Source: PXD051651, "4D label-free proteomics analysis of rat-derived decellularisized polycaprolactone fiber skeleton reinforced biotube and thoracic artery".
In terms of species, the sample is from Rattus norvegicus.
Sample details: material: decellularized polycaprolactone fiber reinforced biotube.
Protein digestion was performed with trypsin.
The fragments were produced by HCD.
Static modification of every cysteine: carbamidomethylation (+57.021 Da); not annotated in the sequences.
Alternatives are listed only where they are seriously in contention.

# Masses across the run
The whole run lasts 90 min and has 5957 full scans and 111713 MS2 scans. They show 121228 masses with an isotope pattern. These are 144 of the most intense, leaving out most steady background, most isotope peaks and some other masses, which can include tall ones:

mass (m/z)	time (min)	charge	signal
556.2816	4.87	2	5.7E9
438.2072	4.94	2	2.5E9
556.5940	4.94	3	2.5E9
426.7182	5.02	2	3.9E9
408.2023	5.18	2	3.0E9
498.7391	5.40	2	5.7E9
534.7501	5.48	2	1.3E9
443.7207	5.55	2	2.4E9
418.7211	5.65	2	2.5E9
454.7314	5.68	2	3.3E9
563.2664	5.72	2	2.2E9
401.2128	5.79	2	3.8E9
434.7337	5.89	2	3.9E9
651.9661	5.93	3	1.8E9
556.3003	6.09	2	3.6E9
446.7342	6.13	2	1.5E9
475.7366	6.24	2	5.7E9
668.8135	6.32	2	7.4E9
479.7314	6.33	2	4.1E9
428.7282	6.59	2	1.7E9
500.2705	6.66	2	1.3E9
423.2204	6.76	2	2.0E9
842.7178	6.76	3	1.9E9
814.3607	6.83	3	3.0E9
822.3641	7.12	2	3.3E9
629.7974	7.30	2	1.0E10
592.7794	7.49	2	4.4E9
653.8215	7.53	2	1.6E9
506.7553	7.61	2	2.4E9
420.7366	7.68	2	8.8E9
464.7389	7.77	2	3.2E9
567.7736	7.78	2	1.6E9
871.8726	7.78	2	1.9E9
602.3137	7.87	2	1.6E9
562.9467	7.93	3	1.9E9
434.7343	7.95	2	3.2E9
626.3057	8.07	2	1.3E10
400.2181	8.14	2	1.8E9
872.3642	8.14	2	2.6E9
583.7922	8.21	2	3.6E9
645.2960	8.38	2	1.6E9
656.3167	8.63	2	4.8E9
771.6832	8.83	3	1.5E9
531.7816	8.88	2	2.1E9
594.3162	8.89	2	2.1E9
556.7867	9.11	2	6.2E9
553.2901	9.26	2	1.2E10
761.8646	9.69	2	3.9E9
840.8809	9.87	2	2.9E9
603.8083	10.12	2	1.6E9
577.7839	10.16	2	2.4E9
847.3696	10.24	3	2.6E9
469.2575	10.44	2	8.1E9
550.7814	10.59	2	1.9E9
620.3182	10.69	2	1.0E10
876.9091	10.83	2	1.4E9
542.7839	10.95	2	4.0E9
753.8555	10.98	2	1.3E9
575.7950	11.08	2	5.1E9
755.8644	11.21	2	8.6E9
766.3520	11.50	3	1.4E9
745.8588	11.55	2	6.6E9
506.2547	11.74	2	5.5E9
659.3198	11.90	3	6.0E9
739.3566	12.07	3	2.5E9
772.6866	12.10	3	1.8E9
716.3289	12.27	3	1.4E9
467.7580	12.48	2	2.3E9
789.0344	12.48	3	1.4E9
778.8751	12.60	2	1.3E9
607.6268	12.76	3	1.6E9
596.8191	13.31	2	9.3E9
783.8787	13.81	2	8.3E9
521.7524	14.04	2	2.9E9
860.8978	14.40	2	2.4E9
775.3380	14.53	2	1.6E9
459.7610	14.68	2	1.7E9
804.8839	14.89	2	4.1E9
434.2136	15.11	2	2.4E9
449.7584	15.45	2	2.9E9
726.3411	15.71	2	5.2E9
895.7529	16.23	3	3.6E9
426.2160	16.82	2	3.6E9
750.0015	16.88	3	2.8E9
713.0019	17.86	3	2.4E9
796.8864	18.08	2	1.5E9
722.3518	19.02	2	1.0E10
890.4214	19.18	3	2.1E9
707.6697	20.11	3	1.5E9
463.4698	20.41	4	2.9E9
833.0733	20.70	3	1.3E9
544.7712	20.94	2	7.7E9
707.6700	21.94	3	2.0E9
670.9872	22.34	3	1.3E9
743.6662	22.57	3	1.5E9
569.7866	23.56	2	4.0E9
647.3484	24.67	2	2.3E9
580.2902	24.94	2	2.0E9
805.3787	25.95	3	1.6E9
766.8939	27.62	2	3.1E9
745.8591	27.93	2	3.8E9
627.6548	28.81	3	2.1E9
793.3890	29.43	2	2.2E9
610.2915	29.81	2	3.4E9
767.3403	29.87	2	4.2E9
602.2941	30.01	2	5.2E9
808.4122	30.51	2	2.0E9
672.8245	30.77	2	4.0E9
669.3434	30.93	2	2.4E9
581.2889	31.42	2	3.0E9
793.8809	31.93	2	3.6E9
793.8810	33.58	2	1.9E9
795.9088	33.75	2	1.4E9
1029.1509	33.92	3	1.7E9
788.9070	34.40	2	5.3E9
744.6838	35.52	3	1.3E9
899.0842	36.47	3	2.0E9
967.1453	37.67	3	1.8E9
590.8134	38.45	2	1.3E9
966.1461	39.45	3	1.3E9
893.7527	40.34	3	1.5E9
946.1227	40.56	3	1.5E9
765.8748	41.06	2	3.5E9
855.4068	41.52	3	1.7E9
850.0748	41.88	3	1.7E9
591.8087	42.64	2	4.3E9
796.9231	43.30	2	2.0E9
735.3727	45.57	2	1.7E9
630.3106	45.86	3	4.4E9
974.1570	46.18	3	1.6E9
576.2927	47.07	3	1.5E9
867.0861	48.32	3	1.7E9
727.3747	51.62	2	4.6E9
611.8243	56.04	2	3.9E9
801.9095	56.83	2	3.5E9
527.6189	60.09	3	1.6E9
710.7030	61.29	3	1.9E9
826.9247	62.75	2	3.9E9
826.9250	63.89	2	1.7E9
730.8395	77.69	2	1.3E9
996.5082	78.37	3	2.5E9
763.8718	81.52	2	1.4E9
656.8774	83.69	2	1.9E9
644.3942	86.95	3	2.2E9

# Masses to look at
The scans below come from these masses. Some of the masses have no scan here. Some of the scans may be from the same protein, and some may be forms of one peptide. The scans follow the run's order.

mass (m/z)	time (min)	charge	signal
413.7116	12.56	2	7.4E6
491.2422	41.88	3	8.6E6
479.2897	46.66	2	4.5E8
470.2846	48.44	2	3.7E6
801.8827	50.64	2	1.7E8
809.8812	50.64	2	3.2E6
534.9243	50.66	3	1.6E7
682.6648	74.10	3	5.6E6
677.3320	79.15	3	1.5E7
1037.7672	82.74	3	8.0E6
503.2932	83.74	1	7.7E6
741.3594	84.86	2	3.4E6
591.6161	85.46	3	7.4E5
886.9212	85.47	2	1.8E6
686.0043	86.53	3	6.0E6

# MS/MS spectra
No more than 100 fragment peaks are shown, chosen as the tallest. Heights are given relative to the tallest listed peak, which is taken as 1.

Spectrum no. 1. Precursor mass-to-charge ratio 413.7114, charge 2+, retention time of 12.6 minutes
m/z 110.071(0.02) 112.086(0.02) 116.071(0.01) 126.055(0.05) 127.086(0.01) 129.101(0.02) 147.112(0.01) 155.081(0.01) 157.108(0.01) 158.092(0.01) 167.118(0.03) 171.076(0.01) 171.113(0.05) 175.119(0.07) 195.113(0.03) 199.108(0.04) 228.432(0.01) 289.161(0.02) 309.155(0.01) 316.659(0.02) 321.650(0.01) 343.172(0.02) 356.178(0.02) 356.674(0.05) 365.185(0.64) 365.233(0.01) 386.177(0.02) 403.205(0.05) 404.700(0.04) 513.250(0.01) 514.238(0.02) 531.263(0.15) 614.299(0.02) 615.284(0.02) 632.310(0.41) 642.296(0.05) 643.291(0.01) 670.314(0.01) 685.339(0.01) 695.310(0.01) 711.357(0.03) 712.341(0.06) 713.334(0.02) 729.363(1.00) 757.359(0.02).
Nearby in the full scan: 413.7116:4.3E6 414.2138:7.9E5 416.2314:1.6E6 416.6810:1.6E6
Proposed peptides:
#1 PPTQNNR (firm, 99%)
Source protein: Collagen alpha-1(VI) chain (Col6a1, D3ZUL3)
Peak assignments: 112.086 is R-17 immonium; 157.108 is y1-18; 158.092 is y1-17; 167.118 is a2; 171.113 is internal PT-28; 175.119 is y1; 195.113 is b2; 199.108 is internal PT; 289.161 is y2; 316.659 is y5^2+; 356.178 is y6-18^2+; 356.674 is y6-17^2+; 365.185 is y6^2+; 386.177 is y3-17; 403.205 is y3; 513.250 is y4-18; 514.238 is y4-17; 531.263 is y4; 614.299 is y5-18; 615.284 is y5-17; 632.310 is y5; 711.357 is y6-18; 712.341 is y6-17; 729.363 is y6

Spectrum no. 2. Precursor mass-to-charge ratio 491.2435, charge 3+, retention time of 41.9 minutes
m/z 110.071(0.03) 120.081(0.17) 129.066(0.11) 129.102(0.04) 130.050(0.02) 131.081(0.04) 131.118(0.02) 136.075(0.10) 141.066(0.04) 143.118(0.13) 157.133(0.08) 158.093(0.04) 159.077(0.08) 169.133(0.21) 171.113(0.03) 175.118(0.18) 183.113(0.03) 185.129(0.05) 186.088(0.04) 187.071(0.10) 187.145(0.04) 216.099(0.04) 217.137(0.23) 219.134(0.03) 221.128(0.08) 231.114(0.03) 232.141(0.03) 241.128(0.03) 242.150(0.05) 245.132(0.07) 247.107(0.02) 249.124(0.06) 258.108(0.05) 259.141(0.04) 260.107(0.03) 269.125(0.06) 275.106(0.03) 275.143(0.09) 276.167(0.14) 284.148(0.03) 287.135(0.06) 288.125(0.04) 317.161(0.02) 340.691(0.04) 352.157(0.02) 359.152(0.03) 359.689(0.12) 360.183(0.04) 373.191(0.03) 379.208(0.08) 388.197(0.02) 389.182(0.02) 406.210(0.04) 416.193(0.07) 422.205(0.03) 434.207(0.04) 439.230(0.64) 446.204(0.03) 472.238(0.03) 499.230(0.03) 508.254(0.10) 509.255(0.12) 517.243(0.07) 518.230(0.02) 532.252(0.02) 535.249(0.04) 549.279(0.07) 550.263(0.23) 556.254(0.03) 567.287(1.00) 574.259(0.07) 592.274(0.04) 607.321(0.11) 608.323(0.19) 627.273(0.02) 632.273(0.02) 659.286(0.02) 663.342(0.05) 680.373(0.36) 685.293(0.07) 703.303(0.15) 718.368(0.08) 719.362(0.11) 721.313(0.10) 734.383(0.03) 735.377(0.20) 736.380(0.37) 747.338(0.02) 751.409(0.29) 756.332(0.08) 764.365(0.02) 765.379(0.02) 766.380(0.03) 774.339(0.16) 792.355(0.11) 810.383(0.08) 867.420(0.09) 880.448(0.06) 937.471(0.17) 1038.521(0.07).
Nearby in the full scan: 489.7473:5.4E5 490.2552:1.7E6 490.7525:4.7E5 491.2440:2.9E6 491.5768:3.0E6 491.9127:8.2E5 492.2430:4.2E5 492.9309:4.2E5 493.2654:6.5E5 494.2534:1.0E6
Proposed peptides:
#1 AGGTFTGEALQYTR (firm, 99%)
Source protein: Collagen alpha-1(VI) chain (Col6a1, D3ZUL3)
Peak assignments: 120.081 is F immonium; 129.066 is b2; 131.081 is internal GT-28; 136.075 is Y immonium; 141.066 is internal GT-18; 157.133 is internal AL-28; 158.093 is a3; 159.077 is internal GT; 175.118 is y1; 185.129 is internal AL; 186.088 is b3; 187.071 is internal GE; 216.099 is internal GGT; 221.128 is internal TF-28; 231.114 is internal TF-18; 242.150 is internal LQ; 249.124 is internal TF; 258.108 is internal GEA; 259.141 is y2-17; 269.125 is b4-18; 275.143 is y4-18^2+; 276.167 is y2; 284.148 is y4^2+; 287.135 is b4; 340.691 is y5^2+; 406.210 is a5; 416.193 is b5-18; 422.205 is y3-17; 434.207 is b5; 439.230 is y3; 517.243 is b6-18; 535.249 is b6; 549.279 is y4-18; 550.263 is y4-17; 567.287 is y4; 574.259 is b7-18; 592.274 is b7; 663.342 is y5-17; 680.373 is y5; 703.303 is b8-18; 721.313 is b8; 734.383 is y6-17; 751.409 is y6; 774.339 is b9-18; 792.355 is b9; 880.448 is y7; 937.471 is y8; 1038.521 is y9

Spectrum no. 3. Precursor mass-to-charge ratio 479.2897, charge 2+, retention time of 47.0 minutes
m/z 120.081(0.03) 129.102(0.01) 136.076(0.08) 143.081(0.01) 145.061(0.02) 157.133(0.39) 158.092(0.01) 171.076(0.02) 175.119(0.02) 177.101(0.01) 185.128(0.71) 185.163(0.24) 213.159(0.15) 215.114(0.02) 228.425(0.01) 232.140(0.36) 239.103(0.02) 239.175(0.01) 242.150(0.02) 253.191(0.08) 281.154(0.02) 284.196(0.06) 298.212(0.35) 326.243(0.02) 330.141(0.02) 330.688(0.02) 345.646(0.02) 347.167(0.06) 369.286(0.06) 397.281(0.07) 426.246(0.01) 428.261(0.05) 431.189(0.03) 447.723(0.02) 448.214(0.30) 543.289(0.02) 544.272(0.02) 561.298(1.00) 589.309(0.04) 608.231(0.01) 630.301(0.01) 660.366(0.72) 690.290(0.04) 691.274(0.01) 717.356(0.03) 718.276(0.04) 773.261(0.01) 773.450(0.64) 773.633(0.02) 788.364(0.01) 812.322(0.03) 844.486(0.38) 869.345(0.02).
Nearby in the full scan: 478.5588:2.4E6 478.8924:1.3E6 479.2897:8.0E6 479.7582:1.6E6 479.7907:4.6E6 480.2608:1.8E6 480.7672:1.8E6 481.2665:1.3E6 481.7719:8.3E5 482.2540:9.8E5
Proposed peptides:
#1 IALVITDGR (firm, 99%)
Source protein: Collagen alpha-1(VI) chain (Col6a1, D3ZUL3)
Peak assignments: 157.133 is a2; 158.092 is y1-17; 175.119 is y1; 185.128 is b2; 185.163 is internal LV-28; 213.159 is internal LV; 215.114 is y2-17; 232.140 is y2; 281.154 is y5^2+; 284.196 is internal ALV; 298.212 is b3; 326.243 is internal LVI; 330.141 is y3-17; 330.688 is y6^2+; 347.167 is y3; 369.286 is a4; 397.281 is b4; 431.189 is y4-17; 448.214 is y4; 543.289 is y5-18; 544.272 is y5-17; 561.298 is y5; 660.366 is y6; 773.450 is y7; 844.486 is y8

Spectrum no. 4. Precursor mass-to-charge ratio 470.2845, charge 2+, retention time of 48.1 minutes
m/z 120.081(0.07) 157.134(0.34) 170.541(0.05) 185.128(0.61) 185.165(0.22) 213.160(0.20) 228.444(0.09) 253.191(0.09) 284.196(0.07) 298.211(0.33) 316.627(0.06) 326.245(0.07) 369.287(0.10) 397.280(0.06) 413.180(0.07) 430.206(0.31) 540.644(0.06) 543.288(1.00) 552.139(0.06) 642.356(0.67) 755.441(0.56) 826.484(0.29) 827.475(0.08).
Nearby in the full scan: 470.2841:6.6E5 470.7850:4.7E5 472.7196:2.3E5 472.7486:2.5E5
Compared with scan 3, this peptide measures about 18.01 Da lighter. Recurring here: that scan's b2, b3 and b4. Moved by the same mass: that scan's y4 to 430.206, y5 to 543.288, y6 to 642.356, y7 to 755.441, y8 to 826.484.
Proposed peptides:
#1 IALVIT(-18.01)DGR (tentative, 55%)
#2 IALVITD(-18.01)GR (speculative, 30%)
Source protein: Collagen alpha-1(VI) chain (Col6a1, D3ZUL3)
Peak assignments, taking the likeliest candidate: 157.134 is a2; 185.128 is b2; 185.165 is internal LV-28; 213.160 is internal LV; 284.196 is internal ALV; 298.211 is b3; 326.245 is internal LVI; 369.287 is a4; 397.280 is b4; 413.180 is y4-17; 430.206 is y4; 543.288 is y5; 642.356 is y6; 755.441 is y7; 826.484 is y8

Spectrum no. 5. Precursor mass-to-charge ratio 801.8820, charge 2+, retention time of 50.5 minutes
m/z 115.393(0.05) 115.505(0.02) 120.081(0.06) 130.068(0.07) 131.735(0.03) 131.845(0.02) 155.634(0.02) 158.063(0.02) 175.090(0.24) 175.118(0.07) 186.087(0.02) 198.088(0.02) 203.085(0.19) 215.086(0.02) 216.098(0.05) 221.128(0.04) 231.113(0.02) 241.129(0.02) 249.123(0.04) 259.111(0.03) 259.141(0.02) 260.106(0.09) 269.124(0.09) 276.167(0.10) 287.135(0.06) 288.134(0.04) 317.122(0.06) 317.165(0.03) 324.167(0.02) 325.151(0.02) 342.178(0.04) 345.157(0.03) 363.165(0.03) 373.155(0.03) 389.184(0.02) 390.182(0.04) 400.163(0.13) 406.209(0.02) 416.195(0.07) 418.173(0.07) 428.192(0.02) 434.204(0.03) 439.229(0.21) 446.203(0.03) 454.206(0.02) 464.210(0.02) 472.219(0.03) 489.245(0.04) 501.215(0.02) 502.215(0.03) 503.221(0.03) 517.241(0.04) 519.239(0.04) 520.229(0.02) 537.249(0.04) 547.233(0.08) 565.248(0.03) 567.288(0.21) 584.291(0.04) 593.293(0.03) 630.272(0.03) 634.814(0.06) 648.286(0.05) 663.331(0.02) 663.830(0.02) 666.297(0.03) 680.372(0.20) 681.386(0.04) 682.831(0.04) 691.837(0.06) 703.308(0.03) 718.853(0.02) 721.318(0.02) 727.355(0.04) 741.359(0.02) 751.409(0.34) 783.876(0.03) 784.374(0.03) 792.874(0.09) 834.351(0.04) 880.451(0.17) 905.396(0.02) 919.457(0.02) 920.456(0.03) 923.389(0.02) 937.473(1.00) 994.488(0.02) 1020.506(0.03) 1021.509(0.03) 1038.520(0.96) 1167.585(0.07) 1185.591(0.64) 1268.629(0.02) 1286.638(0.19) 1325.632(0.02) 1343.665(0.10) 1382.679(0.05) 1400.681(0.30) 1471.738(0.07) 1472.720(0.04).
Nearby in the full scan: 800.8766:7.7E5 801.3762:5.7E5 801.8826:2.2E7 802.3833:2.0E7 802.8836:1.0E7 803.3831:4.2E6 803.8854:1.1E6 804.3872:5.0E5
Relative to scan 2, the neutral mass is about 131.04 Da heavier. The peaks in common include that scan's y2, y3, y4, y5, y6, y7, y8 and y9. Moved by the same mass: scan 2's b2 to 260.106 (b3 here), b4 to 418.173 (b5 here), b5 to 565.248 (b6 here), b6 to 666.297 (b7 here), b9 to 923.389 (b10 here).
Proposed peptides:
#1 MAGGTFTGEALQYTR (firm, 99%)
Source protein: Collagen alpha-1(VI) chain (Col6a1, D3ZUL3)
Peak assignments: 120.081 is F immonium; 175.090 is a2; 175.118 is y1; 186.087 is internal AGG; 198.088 is internal GGT-18; 203.085 is b2; 216.098 is internal GGT; 221.128 is internal TF-28; 231.113 is internal TF-18; 249.123 is internal TF; 259.141 is y2-17; 260.106 is b3; 276.167 is y2; 287.135 is internal AGGT; 363.165 is internal GGTF; 390.182 is a5; 400.163 is b5-18; 418.173 is b5; 439.229 is y3; 537.249 is a6; 547.233 is b6-18; 565.248 is b6; 567.288 is y4; 584.291 is y10-18^2+; 593.293 is y10^2+; 634.814 is y11-18^2+; 648.286 is b7-18; 663.331 is y12-18^2+; 663.830 is y12-18^2+ isotope; 666.297 is b7; 680.372 is y5; 691.837 is y13-18^2+; 727.355 is y14-18^2+; 751.409 is y6; 792.874 is precursor-18^2+; 834.351 is b9-18; 880.451 is y7; 919.457 is y8-18; 923.389 is b10; 937.473 is y8; 1020.506 is y9-18; 1021.509 is y9-18 isotope; 1038.520 is y9; 1167.585 is y10-18; 1185.591 is y10; 1268.629 is y11-18; 1286.638 is y11; 1343.665 is y12; 1382.679 is y13-18; 1400.681 is y13

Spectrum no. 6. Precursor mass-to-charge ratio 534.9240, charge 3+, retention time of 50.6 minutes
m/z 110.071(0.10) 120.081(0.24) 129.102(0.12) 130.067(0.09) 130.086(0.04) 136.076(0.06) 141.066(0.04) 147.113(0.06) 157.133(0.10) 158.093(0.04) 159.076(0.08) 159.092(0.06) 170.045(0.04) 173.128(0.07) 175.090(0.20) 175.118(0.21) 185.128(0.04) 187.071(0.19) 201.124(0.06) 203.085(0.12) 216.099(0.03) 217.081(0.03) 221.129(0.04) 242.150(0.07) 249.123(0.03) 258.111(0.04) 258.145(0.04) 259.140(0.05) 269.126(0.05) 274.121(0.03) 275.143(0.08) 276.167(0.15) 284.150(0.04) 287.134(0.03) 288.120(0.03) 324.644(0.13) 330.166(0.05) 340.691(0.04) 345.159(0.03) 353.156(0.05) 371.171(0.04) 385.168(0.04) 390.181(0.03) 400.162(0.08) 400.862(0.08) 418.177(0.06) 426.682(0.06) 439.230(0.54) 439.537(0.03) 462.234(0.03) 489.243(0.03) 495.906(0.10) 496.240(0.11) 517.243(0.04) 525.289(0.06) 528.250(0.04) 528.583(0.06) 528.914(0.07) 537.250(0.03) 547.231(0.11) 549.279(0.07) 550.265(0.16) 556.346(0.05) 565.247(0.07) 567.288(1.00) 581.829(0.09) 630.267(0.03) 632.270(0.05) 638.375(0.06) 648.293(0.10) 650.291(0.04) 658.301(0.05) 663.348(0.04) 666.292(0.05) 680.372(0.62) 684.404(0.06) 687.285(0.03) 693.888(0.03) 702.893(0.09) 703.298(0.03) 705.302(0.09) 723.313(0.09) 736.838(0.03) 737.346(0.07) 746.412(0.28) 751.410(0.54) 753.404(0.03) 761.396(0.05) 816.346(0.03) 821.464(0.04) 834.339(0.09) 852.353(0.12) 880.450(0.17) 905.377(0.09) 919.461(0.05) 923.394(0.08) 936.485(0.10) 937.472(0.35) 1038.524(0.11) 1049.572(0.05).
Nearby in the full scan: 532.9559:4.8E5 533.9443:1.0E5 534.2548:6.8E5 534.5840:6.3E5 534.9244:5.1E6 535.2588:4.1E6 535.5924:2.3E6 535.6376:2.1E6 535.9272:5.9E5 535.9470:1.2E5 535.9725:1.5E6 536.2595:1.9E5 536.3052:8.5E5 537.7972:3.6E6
The same neutral mass as scan 5, at another charge and at about the same time. Shared peaks include scan 5's y2, y3, y4, y5, y6, y7, y8 and y9.
Proposed peptides:
#1 MAGGTFTGEALQYTR (firm, 99%)
Source protein: Collagen alpha-1(VI) chain (Col6a1, D3ZUL3)
Peak assignments: 120.081 is F immonium; 136.076 is Y immonium; 141.066 is internal GT-18; 157.133 is internal AL-28; 158.093 is y1-17; 159.076 is internal GT; 175.090 is a2; 175.118 is y1; 185.128 is internal AL; 187.071 is internal GE; 203.085 is b2; 216.099 is internal GGT; 221.129 is internal TF-28; 242.150 is internal LQ; 249.123 is internal TF; 258.111 is internal GEA; 259.140 is y2-17; 275.143 is y4-18^2+; 276.167 is y2; 284.150 is y4^2+; 287.134 is internal AGGT; 288.120 is internal TGE; 340.691 is y5^2+; 390.181 is a5; 400.162 is b5-18; 418.177 is b5; 439.230 is y3; 528.914 is precursor-18^3+; 537.250 is a6; 547.231 is b6-18; 549.279 is y4-18; 550.265 is y4-17; 565.247 is b6; 567.288 is y4; 663.348 is y5-17; 666.292 is b7; 680.372 is y5; 705.302 is b8-18; 723.313 is b8; 751.410 is y6; 834.339 is b9-18; 852.353 is b9; 880.450 is y7; 905.377 is b10-18; 919.461 is y8-18; 923.394 is b10; 937.472 is y8; 1038.524 is y9

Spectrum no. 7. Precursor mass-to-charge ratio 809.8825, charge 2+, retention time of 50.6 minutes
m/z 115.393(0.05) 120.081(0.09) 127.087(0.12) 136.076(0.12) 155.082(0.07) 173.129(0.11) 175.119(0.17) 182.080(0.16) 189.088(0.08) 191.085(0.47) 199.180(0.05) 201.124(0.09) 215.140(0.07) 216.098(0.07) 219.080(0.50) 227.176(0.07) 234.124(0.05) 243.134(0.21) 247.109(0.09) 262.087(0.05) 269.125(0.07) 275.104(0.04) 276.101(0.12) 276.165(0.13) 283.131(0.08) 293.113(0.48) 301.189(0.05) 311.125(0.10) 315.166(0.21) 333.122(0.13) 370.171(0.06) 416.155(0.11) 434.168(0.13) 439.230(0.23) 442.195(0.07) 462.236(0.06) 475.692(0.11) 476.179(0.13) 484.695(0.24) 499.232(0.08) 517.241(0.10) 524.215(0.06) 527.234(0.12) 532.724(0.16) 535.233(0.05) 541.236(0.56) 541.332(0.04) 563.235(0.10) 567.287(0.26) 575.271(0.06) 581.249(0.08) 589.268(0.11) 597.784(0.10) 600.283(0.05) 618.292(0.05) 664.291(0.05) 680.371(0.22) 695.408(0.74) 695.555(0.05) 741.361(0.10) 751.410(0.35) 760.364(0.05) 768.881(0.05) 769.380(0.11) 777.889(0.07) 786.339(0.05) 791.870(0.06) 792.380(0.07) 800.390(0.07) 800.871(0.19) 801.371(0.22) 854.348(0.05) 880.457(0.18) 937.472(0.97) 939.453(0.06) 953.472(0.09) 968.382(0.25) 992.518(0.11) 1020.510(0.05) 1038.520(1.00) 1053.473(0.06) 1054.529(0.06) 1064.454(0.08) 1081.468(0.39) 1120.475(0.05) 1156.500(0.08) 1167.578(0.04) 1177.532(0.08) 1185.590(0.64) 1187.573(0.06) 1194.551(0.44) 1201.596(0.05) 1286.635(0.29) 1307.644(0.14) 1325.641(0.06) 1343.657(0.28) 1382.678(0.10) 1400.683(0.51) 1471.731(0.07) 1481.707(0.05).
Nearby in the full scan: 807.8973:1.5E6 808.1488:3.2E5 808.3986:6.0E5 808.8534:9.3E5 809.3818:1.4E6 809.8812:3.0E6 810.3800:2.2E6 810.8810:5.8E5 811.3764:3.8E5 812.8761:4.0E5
Relative to scan 6, this peptide measures about 16.00 Da heavier. The peaks in common include scan 6's y2, y3, y4, y5, y6, y7, y8 and y9. Moved by the same mass: scan 6's b2 to 219.080, b5 to 434.168.
Proposed peptides:
#1 M(+15.99)AGGTFTGEALQYTR (firm, 99%)
Source protein: Collagen alpha-1(VI) chain (Col6a1, D3ZUL3)
Peak assignments: 120.081 is F immonium; 136.076 is Y immonium; 155.082 is b2-64; 175.119 is y1; 191.085 is a2; 216.098 is internal GGT; 219.080 is b2; 269.125 is b4-64; 276.101 is b3; 276.165 is y2; 333.122 is b4; 370.171 is b5-64; 416.155 is b5-18; 434.168 is b5; 439.230 is y3; 517.241 is b6-64; 563.235 is b6-18; 567.287 is y4; 618.292 is b7-64; 680.371 is y5; 751.410 is y6; 800.871 is precursor-18^2+; 801.371 is precursor-17^2+; 880.457 is y7; 937.472 is y8; 1020.510 is y9-18; 1038.520 is y9; 1167.578 is y10-18; 1185.590 is y10; 1286.635 is y11; 1325.641 is y12-18; 1343.657 is y12; 1382.678 is y13-18; 1400.683 is y13; 1471.731 is y14

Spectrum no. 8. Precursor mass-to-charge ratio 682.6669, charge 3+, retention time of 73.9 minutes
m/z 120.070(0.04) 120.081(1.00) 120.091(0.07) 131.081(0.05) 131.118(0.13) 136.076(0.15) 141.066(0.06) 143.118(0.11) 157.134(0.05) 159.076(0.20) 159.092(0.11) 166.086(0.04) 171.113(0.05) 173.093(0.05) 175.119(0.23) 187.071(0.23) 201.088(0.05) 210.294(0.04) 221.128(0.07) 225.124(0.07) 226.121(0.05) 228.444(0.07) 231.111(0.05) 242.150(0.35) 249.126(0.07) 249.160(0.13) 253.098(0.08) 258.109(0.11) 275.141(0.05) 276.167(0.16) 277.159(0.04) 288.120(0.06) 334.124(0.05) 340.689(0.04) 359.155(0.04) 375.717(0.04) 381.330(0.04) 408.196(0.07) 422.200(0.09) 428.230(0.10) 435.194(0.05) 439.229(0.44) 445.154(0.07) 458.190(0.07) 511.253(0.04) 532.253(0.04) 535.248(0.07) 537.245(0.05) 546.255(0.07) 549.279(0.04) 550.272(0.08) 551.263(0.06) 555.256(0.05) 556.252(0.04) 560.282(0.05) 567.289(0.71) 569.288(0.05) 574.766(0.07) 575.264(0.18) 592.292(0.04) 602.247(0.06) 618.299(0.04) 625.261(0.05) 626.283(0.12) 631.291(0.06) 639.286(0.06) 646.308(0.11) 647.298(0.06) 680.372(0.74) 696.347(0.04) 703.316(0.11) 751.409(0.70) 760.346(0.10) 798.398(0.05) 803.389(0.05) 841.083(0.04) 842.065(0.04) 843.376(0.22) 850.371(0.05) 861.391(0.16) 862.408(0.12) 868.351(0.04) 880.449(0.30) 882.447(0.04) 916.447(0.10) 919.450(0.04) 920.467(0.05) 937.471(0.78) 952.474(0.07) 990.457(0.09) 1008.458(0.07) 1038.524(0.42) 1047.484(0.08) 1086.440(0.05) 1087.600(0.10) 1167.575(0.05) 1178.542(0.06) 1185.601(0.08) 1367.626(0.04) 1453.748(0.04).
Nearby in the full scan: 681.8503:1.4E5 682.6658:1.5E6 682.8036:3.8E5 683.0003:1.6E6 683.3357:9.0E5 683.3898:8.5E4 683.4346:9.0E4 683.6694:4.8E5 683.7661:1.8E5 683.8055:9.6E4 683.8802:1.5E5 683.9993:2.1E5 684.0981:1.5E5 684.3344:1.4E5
Compared with scan 7, this peptide measures about 427.23 Da heavier. Recurring here: that scan's y3, y4, y5, y6, y7, y8, y9 and y10. Moved by the same mass: that scan's b2 to 646.308 (b5 here), b3 to 703.316 (b6 here), b4 to 760.346 (b7 here), b5 to 861.391 (b8 here).
Proposed peptides:
#1 LQWM(+15.99)AGGTFTGEALQYTR (good, 90%)
Source protein: Collagen alpha-1(VI) chain (Col6a1, D3ZUL3)
Peak assignments: 120.081 is F immonium; 131.081 is internal GT-28; 136.076 is Y immonium; 141.066 is internal GT-18; 159.076 is internal GT; 159.092 is W immonium; 173.093 is internal EA-28; 175.119 is y1; 187.071 is internal GE; 201.088 is internal EA; 225.124 is b2-17; 242.150 is b2; 258.109 is internal GEA; 275.141 is y4-18^2+; 276.167 is y2; 288.120 is internal TGE; 334.124 is internal WM(+15.99); 340.689 is y5^2+; 359.155 is internal TGEA; 422.200 is y3-17; 428.230 is b3; 439.229 is y3; 511.253 is y9-17^2+; 549.279 is y4-18; 567.289 is y4; 575.264 is b4; 646.308 is b5; 680.372 is y5; 696.347 is b7-64; 703.316 is b6; 751.409 is y6; 760.346 is b7; 843.376 is b8-18; 861.391 is b8; 880.449 is y7; 919.450 is y8-18; 937.471 is y8; 990.457 is b9-18; 1008.458 is b9; 1038.524 is y9; 1167.575 is y10-18; 1185.601 is y10

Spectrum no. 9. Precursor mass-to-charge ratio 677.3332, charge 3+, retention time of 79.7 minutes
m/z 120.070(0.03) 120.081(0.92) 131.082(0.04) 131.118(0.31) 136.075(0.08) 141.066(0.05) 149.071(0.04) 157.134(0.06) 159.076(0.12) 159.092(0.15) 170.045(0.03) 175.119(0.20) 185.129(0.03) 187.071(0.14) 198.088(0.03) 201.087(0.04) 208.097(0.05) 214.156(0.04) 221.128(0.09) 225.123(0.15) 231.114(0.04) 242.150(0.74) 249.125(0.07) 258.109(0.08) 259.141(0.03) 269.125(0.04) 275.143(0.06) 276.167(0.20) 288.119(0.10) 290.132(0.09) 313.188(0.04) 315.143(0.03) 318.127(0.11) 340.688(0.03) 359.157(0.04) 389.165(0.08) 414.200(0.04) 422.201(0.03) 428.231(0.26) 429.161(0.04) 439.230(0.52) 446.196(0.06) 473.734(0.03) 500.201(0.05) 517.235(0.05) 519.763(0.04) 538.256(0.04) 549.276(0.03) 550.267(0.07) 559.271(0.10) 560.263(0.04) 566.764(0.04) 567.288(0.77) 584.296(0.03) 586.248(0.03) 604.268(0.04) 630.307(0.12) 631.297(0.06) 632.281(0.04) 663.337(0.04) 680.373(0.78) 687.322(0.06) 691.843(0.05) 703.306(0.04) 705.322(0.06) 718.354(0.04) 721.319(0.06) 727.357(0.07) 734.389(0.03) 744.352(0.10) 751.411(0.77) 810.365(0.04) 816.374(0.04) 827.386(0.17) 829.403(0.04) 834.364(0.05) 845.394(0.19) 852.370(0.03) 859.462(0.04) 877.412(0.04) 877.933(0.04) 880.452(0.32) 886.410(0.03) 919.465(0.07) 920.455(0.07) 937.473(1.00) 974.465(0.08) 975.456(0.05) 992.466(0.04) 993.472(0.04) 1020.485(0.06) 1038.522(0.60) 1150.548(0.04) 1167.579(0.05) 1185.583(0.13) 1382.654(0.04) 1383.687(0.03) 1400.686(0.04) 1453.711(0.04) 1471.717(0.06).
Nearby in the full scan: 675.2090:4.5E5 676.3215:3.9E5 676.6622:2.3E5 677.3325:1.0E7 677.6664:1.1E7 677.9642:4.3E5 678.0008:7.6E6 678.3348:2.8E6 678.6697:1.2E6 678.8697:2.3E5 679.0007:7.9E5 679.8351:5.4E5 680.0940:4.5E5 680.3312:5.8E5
Compared with scan 8, this peptide measures about 16.00 Da lighter. The peaks in common include scan 8's y4, y5, y5^2+, y6, y7, y8, y9 and y10. Moved by the same mass: that scan's b4 to 559.271, b5 to 630.307, b6 to 687.322, b7 to 744.352, b8 to 845.394.
Proposed peptides:
#1 LQWMAGGTFTGEALQYTR (firm, 99%)
Source protein: Collagen alpha-1(VI) chain (Col6a1, D3ZUL3)
Peak assignments: 120.081 is F immonium; 131.082 is internal GT-28; 136.075 is Y immonium; 141.066 is internal GT-18; 157.134 is internal AL-28; 159.076 is internal GT; 159.092 is W immonium; 175.119 is y1; 185.129 is internal AL; 187.071 is internal GE; 201.087 is internal EA; 214.156 is a2; 221.128 is internal TF-28; 225.123 is b2-17; 231.114 is internal TF-18; 242.150 is b2; 249.125 is internal TF; 258.109 is internal GEA; 259.141 is y2-17; 275.143 is y4-18^2+; 276.167 is y2; 288.119 is internal TGE; 290.132 is internal WM-28; 313.188 is internal ALQ; 315.143 is internal QW; 318.127 is internal WM; 340.688 is y5^2+; 359.157 is internal TGEA; 389.165 is internal WMA; 422.201 is y3-17; 428.231 is b3; 439.230 is y3; 519.763 is y9^2+; 549.276 is y4-18; 550.267 is y4-17; 559.271 is b4; 567.288 is y4; 584.296 is y10-18^2+; 630.307 is b5; 680.373 is y5; 687.322 is b6; 691.843 is y13-18^2+; 727.357 is y14-18^2+; 734.389 is y6-17; 744.352 is b7; 751.411 is y6; 827.386 is b8-18; 845.394 is b8; 880.452 is y7; 886.410 is y16-17^2+; 919.465 is y8-18; 920.455 is y8-17; 937.473 is y8; 974.465 is b9-18; 992.466 is b9; 993.472 is b9 isotope; 1038.522 is y9; 1167.579 is y10-18; 1185.583 is y10; 1400.686 is y13; 1453.711 is y14-18; 1471.717 is y14

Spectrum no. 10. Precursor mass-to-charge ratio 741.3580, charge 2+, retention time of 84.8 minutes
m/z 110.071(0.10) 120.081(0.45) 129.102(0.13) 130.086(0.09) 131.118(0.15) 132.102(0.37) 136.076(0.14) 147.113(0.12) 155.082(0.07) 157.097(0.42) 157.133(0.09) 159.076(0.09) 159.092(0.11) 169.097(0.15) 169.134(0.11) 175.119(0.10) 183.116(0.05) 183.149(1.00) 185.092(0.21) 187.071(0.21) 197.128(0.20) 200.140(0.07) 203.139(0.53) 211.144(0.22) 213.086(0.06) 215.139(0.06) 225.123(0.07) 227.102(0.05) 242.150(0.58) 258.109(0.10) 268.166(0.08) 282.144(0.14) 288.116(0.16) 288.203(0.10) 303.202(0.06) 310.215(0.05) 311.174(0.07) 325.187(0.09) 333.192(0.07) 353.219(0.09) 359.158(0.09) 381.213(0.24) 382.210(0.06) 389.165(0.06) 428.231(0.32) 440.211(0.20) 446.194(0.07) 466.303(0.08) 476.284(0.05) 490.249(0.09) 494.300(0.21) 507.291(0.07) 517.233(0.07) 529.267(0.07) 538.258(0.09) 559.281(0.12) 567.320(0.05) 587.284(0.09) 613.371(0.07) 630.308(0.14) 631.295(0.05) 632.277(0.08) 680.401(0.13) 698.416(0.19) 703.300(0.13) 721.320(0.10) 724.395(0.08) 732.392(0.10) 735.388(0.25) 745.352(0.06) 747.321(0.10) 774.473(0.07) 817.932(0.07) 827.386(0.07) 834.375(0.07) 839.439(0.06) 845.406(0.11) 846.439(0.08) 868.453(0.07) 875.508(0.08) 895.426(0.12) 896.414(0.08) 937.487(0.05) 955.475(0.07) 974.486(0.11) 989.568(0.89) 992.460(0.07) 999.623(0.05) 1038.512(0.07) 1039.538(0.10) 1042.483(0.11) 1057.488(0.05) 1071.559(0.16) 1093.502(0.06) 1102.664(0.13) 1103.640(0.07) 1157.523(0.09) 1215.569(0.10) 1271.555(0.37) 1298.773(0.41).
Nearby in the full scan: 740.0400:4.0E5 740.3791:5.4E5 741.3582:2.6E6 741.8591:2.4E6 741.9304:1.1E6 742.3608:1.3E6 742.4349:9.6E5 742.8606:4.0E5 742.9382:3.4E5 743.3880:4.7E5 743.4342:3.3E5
Relative to scan 9, the neutral mass is about 548.28 Da lighter. Recurring here: scan 9's b2, b3, b4, b5, b8 and b9. Moved by the same mass: scan 9's y5 to 132.102 (y1 here), y6 to 203.139 (y2 here), y9 to 490.249 (y5 here).
Proposed peptides:
#1 LQWMAGGTFTGEAL (firm, 99%)
Source protein: Collagen alpha-1(VI) chain (Col6a1, D3ZUL3)
Peak assignments: 120.081 is F immonium; 132.102 is y1; 159.092 is W immonium; 203.139 is y2; 225.123 is b2-17; 242.150 is b2; 258.109 is internal GEA; 359.158 is internal TGEA; 389.165 is internal WMA; 428.231 is b3; 490.249 is y5; 559.281 is b4; 630.308 is b5; 827.386 is b8-18; 845.406 is b8; 992.460 is b9; 1093.502 is b10

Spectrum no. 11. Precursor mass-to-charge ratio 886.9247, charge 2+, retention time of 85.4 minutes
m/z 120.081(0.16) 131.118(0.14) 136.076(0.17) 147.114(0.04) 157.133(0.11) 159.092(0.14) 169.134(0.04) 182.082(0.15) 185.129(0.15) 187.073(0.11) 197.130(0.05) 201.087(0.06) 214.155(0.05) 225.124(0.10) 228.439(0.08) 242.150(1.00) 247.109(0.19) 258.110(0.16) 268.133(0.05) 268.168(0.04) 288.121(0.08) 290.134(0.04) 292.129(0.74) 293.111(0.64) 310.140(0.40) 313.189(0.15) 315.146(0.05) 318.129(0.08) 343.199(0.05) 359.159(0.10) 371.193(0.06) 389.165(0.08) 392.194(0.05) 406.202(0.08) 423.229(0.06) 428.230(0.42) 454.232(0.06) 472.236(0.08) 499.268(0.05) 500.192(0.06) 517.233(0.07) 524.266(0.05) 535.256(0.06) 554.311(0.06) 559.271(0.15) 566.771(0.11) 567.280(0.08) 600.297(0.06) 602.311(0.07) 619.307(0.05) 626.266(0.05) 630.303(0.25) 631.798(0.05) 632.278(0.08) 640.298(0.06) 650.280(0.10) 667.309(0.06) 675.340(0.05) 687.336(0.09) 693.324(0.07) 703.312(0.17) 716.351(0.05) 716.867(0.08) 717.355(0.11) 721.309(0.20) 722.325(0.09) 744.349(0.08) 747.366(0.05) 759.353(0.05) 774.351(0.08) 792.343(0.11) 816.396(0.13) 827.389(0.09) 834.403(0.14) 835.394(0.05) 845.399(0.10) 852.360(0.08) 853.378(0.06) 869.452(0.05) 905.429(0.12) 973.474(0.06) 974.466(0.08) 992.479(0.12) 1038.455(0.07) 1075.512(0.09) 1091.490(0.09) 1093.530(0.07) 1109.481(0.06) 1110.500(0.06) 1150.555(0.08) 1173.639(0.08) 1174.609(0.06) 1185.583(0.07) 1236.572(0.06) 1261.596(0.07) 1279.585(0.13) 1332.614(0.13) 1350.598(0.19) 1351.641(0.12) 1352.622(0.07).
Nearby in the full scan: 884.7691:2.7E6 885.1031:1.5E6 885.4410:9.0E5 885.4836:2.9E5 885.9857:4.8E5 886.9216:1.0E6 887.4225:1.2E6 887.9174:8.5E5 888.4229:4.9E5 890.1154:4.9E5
Against scan 9, the neutral mass is about 257.14 Da lighter. Recurring here: scan 9's b2, b3, b4, b5, b6, b7, b8 and b9. Moved by the same mass: scan 9's y3 to 182.082 (y1 here), y4 to 310.140 (y2 here), y5 to 423.229 (y3 here).
Proposed peptides:
#1 LQWMAGGTFTGEALQY (good, 90%)
Source protein: Collagen alpha-1(VI) chain (Col6a1, D3ZUL3)
Peak assignments: 120.081 is F immonium; 136.076 is Y immonium; 157.133 is internal AL-28; 159.092 is W immonium; 182.082 is y1; 185.129 is internal AL; 187.073 is internal GE; 201.087 is internal EA; 214.155 is a2; 225.124 is b2-17; 242.150 is b2; 258.110 is internal GEA; 288.121 is internal TGE; 290.134 is internal WM-28; 292.129 is y2-18; 293.111 is y2-17; 310.140 is y2; 313.189 is internal ALQ; 315.146 is internal QW; 318.129 is internal WM; 359.159 is internal TGEA; 371.193 is internal GEAL; 389.165 is internal WMA; 406.202 is y3-17; 423.229 is y3; 428.230 is b3; 559.271 is b4; 602.311 is a5; 630.303 is b5; 687.336 is b6; 744.349 is b7; 827.389 is b8-18; 845.399 is b8; 974.466 is b9-18; 992.479 is b9; 1075.512 is b10-18; 1093.530 is b10; 1150.555 is b11; 1279.585 is b12; 1332.614 is b13-18; 1350.598 is b13

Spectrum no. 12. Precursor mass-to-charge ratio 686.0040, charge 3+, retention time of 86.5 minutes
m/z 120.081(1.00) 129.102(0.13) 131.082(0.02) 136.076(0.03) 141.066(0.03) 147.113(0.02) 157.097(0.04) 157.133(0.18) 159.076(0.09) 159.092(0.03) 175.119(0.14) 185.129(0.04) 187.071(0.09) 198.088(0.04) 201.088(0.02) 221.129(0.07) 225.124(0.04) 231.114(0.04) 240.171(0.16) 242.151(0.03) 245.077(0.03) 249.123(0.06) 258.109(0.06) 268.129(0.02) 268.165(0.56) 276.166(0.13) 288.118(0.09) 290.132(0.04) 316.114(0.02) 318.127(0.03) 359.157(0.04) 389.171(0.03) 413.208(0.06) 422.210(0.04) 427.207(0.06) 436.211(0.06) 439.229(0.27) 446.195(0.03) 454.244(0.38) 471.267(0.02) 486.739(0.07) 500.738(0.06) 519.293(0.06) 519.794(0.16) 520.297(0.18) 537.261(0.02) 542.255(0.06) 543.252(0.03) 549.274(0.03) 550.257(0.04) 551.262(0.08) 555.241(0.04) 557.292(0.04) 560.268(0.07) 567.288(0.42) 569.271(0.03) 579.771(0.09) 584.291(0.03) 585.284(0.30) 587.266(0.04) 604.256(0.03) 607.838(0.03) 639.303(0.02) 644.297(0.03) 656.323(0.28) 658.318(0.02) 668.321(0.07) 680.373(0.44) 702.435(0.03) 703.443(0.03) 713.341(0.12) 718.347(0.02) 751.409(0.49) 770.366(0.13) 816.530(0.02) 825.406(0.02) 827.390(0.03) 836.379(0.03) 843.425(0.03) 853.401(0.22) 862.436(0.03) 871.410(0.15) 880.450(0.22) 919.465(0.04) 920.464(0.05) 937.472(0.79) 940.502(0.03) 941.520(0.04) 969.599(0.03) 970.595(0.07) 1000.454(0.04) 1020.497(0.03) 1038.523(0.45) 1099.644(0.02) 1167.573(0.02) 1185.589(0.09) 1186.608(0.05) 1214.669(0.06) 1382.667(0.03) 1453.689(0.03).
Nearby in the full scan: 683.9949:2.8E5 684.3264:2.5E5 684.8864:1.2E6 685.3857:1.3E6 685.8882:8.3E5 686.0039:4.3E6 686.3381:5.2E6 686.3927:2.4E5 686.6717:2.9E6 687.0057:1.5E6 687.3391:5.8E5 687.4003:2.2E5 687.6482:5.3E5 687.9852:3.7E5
Against scan 9, this peptide measures about 26.01 Da heavier. The peaks in common include that scan's y3, y4, y5, y6, y7, y8, y9 and y10. Moved by the same mass: that scan's b2 to 268.165, b3 to 454.244, b4 to 585.284, b5 to 656.323, b6 to 713.341.
Proposed peptides:
#1 (+26.02)-LQWMAGGTFTGEALQYTR (good, 90%)
Source protein: Collagen alpha-1(VI) chain (Col6a1, D3ZUL3)
Peak assignments: 120.081 is F immonium; 131.082 is internal GT-28; 136.076 is Y immonium; 141.066 is internal GT-18; 157.133 is internal AL-28; 159.076 is internal GT; 159.092 is W immonium; 175.119 is y1; 185.129 is internal AL; 187.071 is internal GE; 201.088 is internal EA; 221.129 is internal TF-28; 231.114 is internal TF-18; 240.171 is a2; 242.151 is internal LQ; 249.123 is internal TF; 258.109 is internal GEA; 268.165 is b2; 276.166 is y2; 288.118 is internal TGE; 290.132 is internal WM-28; 318.127 is internal WM; 359.157 is internal TGEA; 439.229 is y3; 454.244 is b3; 549.274 is y4-18; 550.257 is y4-17; 557.292 is a4; 567.288 is y4; 584.291 is y10-18^2+; 585.284 is b4; 656.323 is b5; 680.373 is y5; 713.341 is b6; 751.409 is y6; 770.366 is b7; 853.401 is b8-18; 862.436 is y7-18; 871.410 is b8; 880.450 is y7; 919.465 is y8-18; 937.472 is y8; 1038.523 is y9; 1167.573 is y10-18; 1185.589 is y10; 1382.667 is y13-18

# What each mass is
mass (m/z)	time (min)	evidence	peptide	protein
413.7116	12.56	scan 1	PPTQNNR	Col6a1
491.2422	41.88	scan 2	AGGTFTGEALQYTR	Col6a1
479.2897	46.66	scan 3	IALVITDGR	Col6a1
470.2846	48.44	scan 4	IALVIT(-18.01)DGR (site uncertain)	Col6a1
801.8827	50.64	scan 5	MAGGTFTGEALQYTR	Col6a1
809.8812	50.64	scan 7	M(+15.99)AGGTFTGEALQYTR	Col6a1
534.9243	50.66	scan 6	MAGGTFTGEALQYTR	Col6a1
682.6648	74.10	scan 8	LQWM(+15.99)AGGTFTGEALQYTR	Col6a1
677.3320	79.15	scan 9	LQWMAGGTFTGEALQYTR	Col6a1
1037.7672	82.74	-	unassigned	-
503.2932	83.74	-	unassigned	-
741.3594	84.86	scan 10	LQWMAGGTFTGEAL	Col6a1
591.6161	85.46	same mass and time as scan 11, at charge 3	LQWMAGGTFTGEALQY	Col6a1
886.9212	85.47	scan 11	LQWMAGGTFTGEALQY	Col6a1
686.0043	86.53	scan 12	(+26.02)-LQWMAGGTFTGEALQYTR	Col6a1

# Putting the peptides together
- Scans 1, 2, 3, 4, 5, 6, 7, 8, 9, 10, 11 and 12: 7 peptides of Collagen alpha-1(VI) chain (Col6a1, D3ZUL3). These scans cover residues 702-719 and 724-739 of its 1034 residues.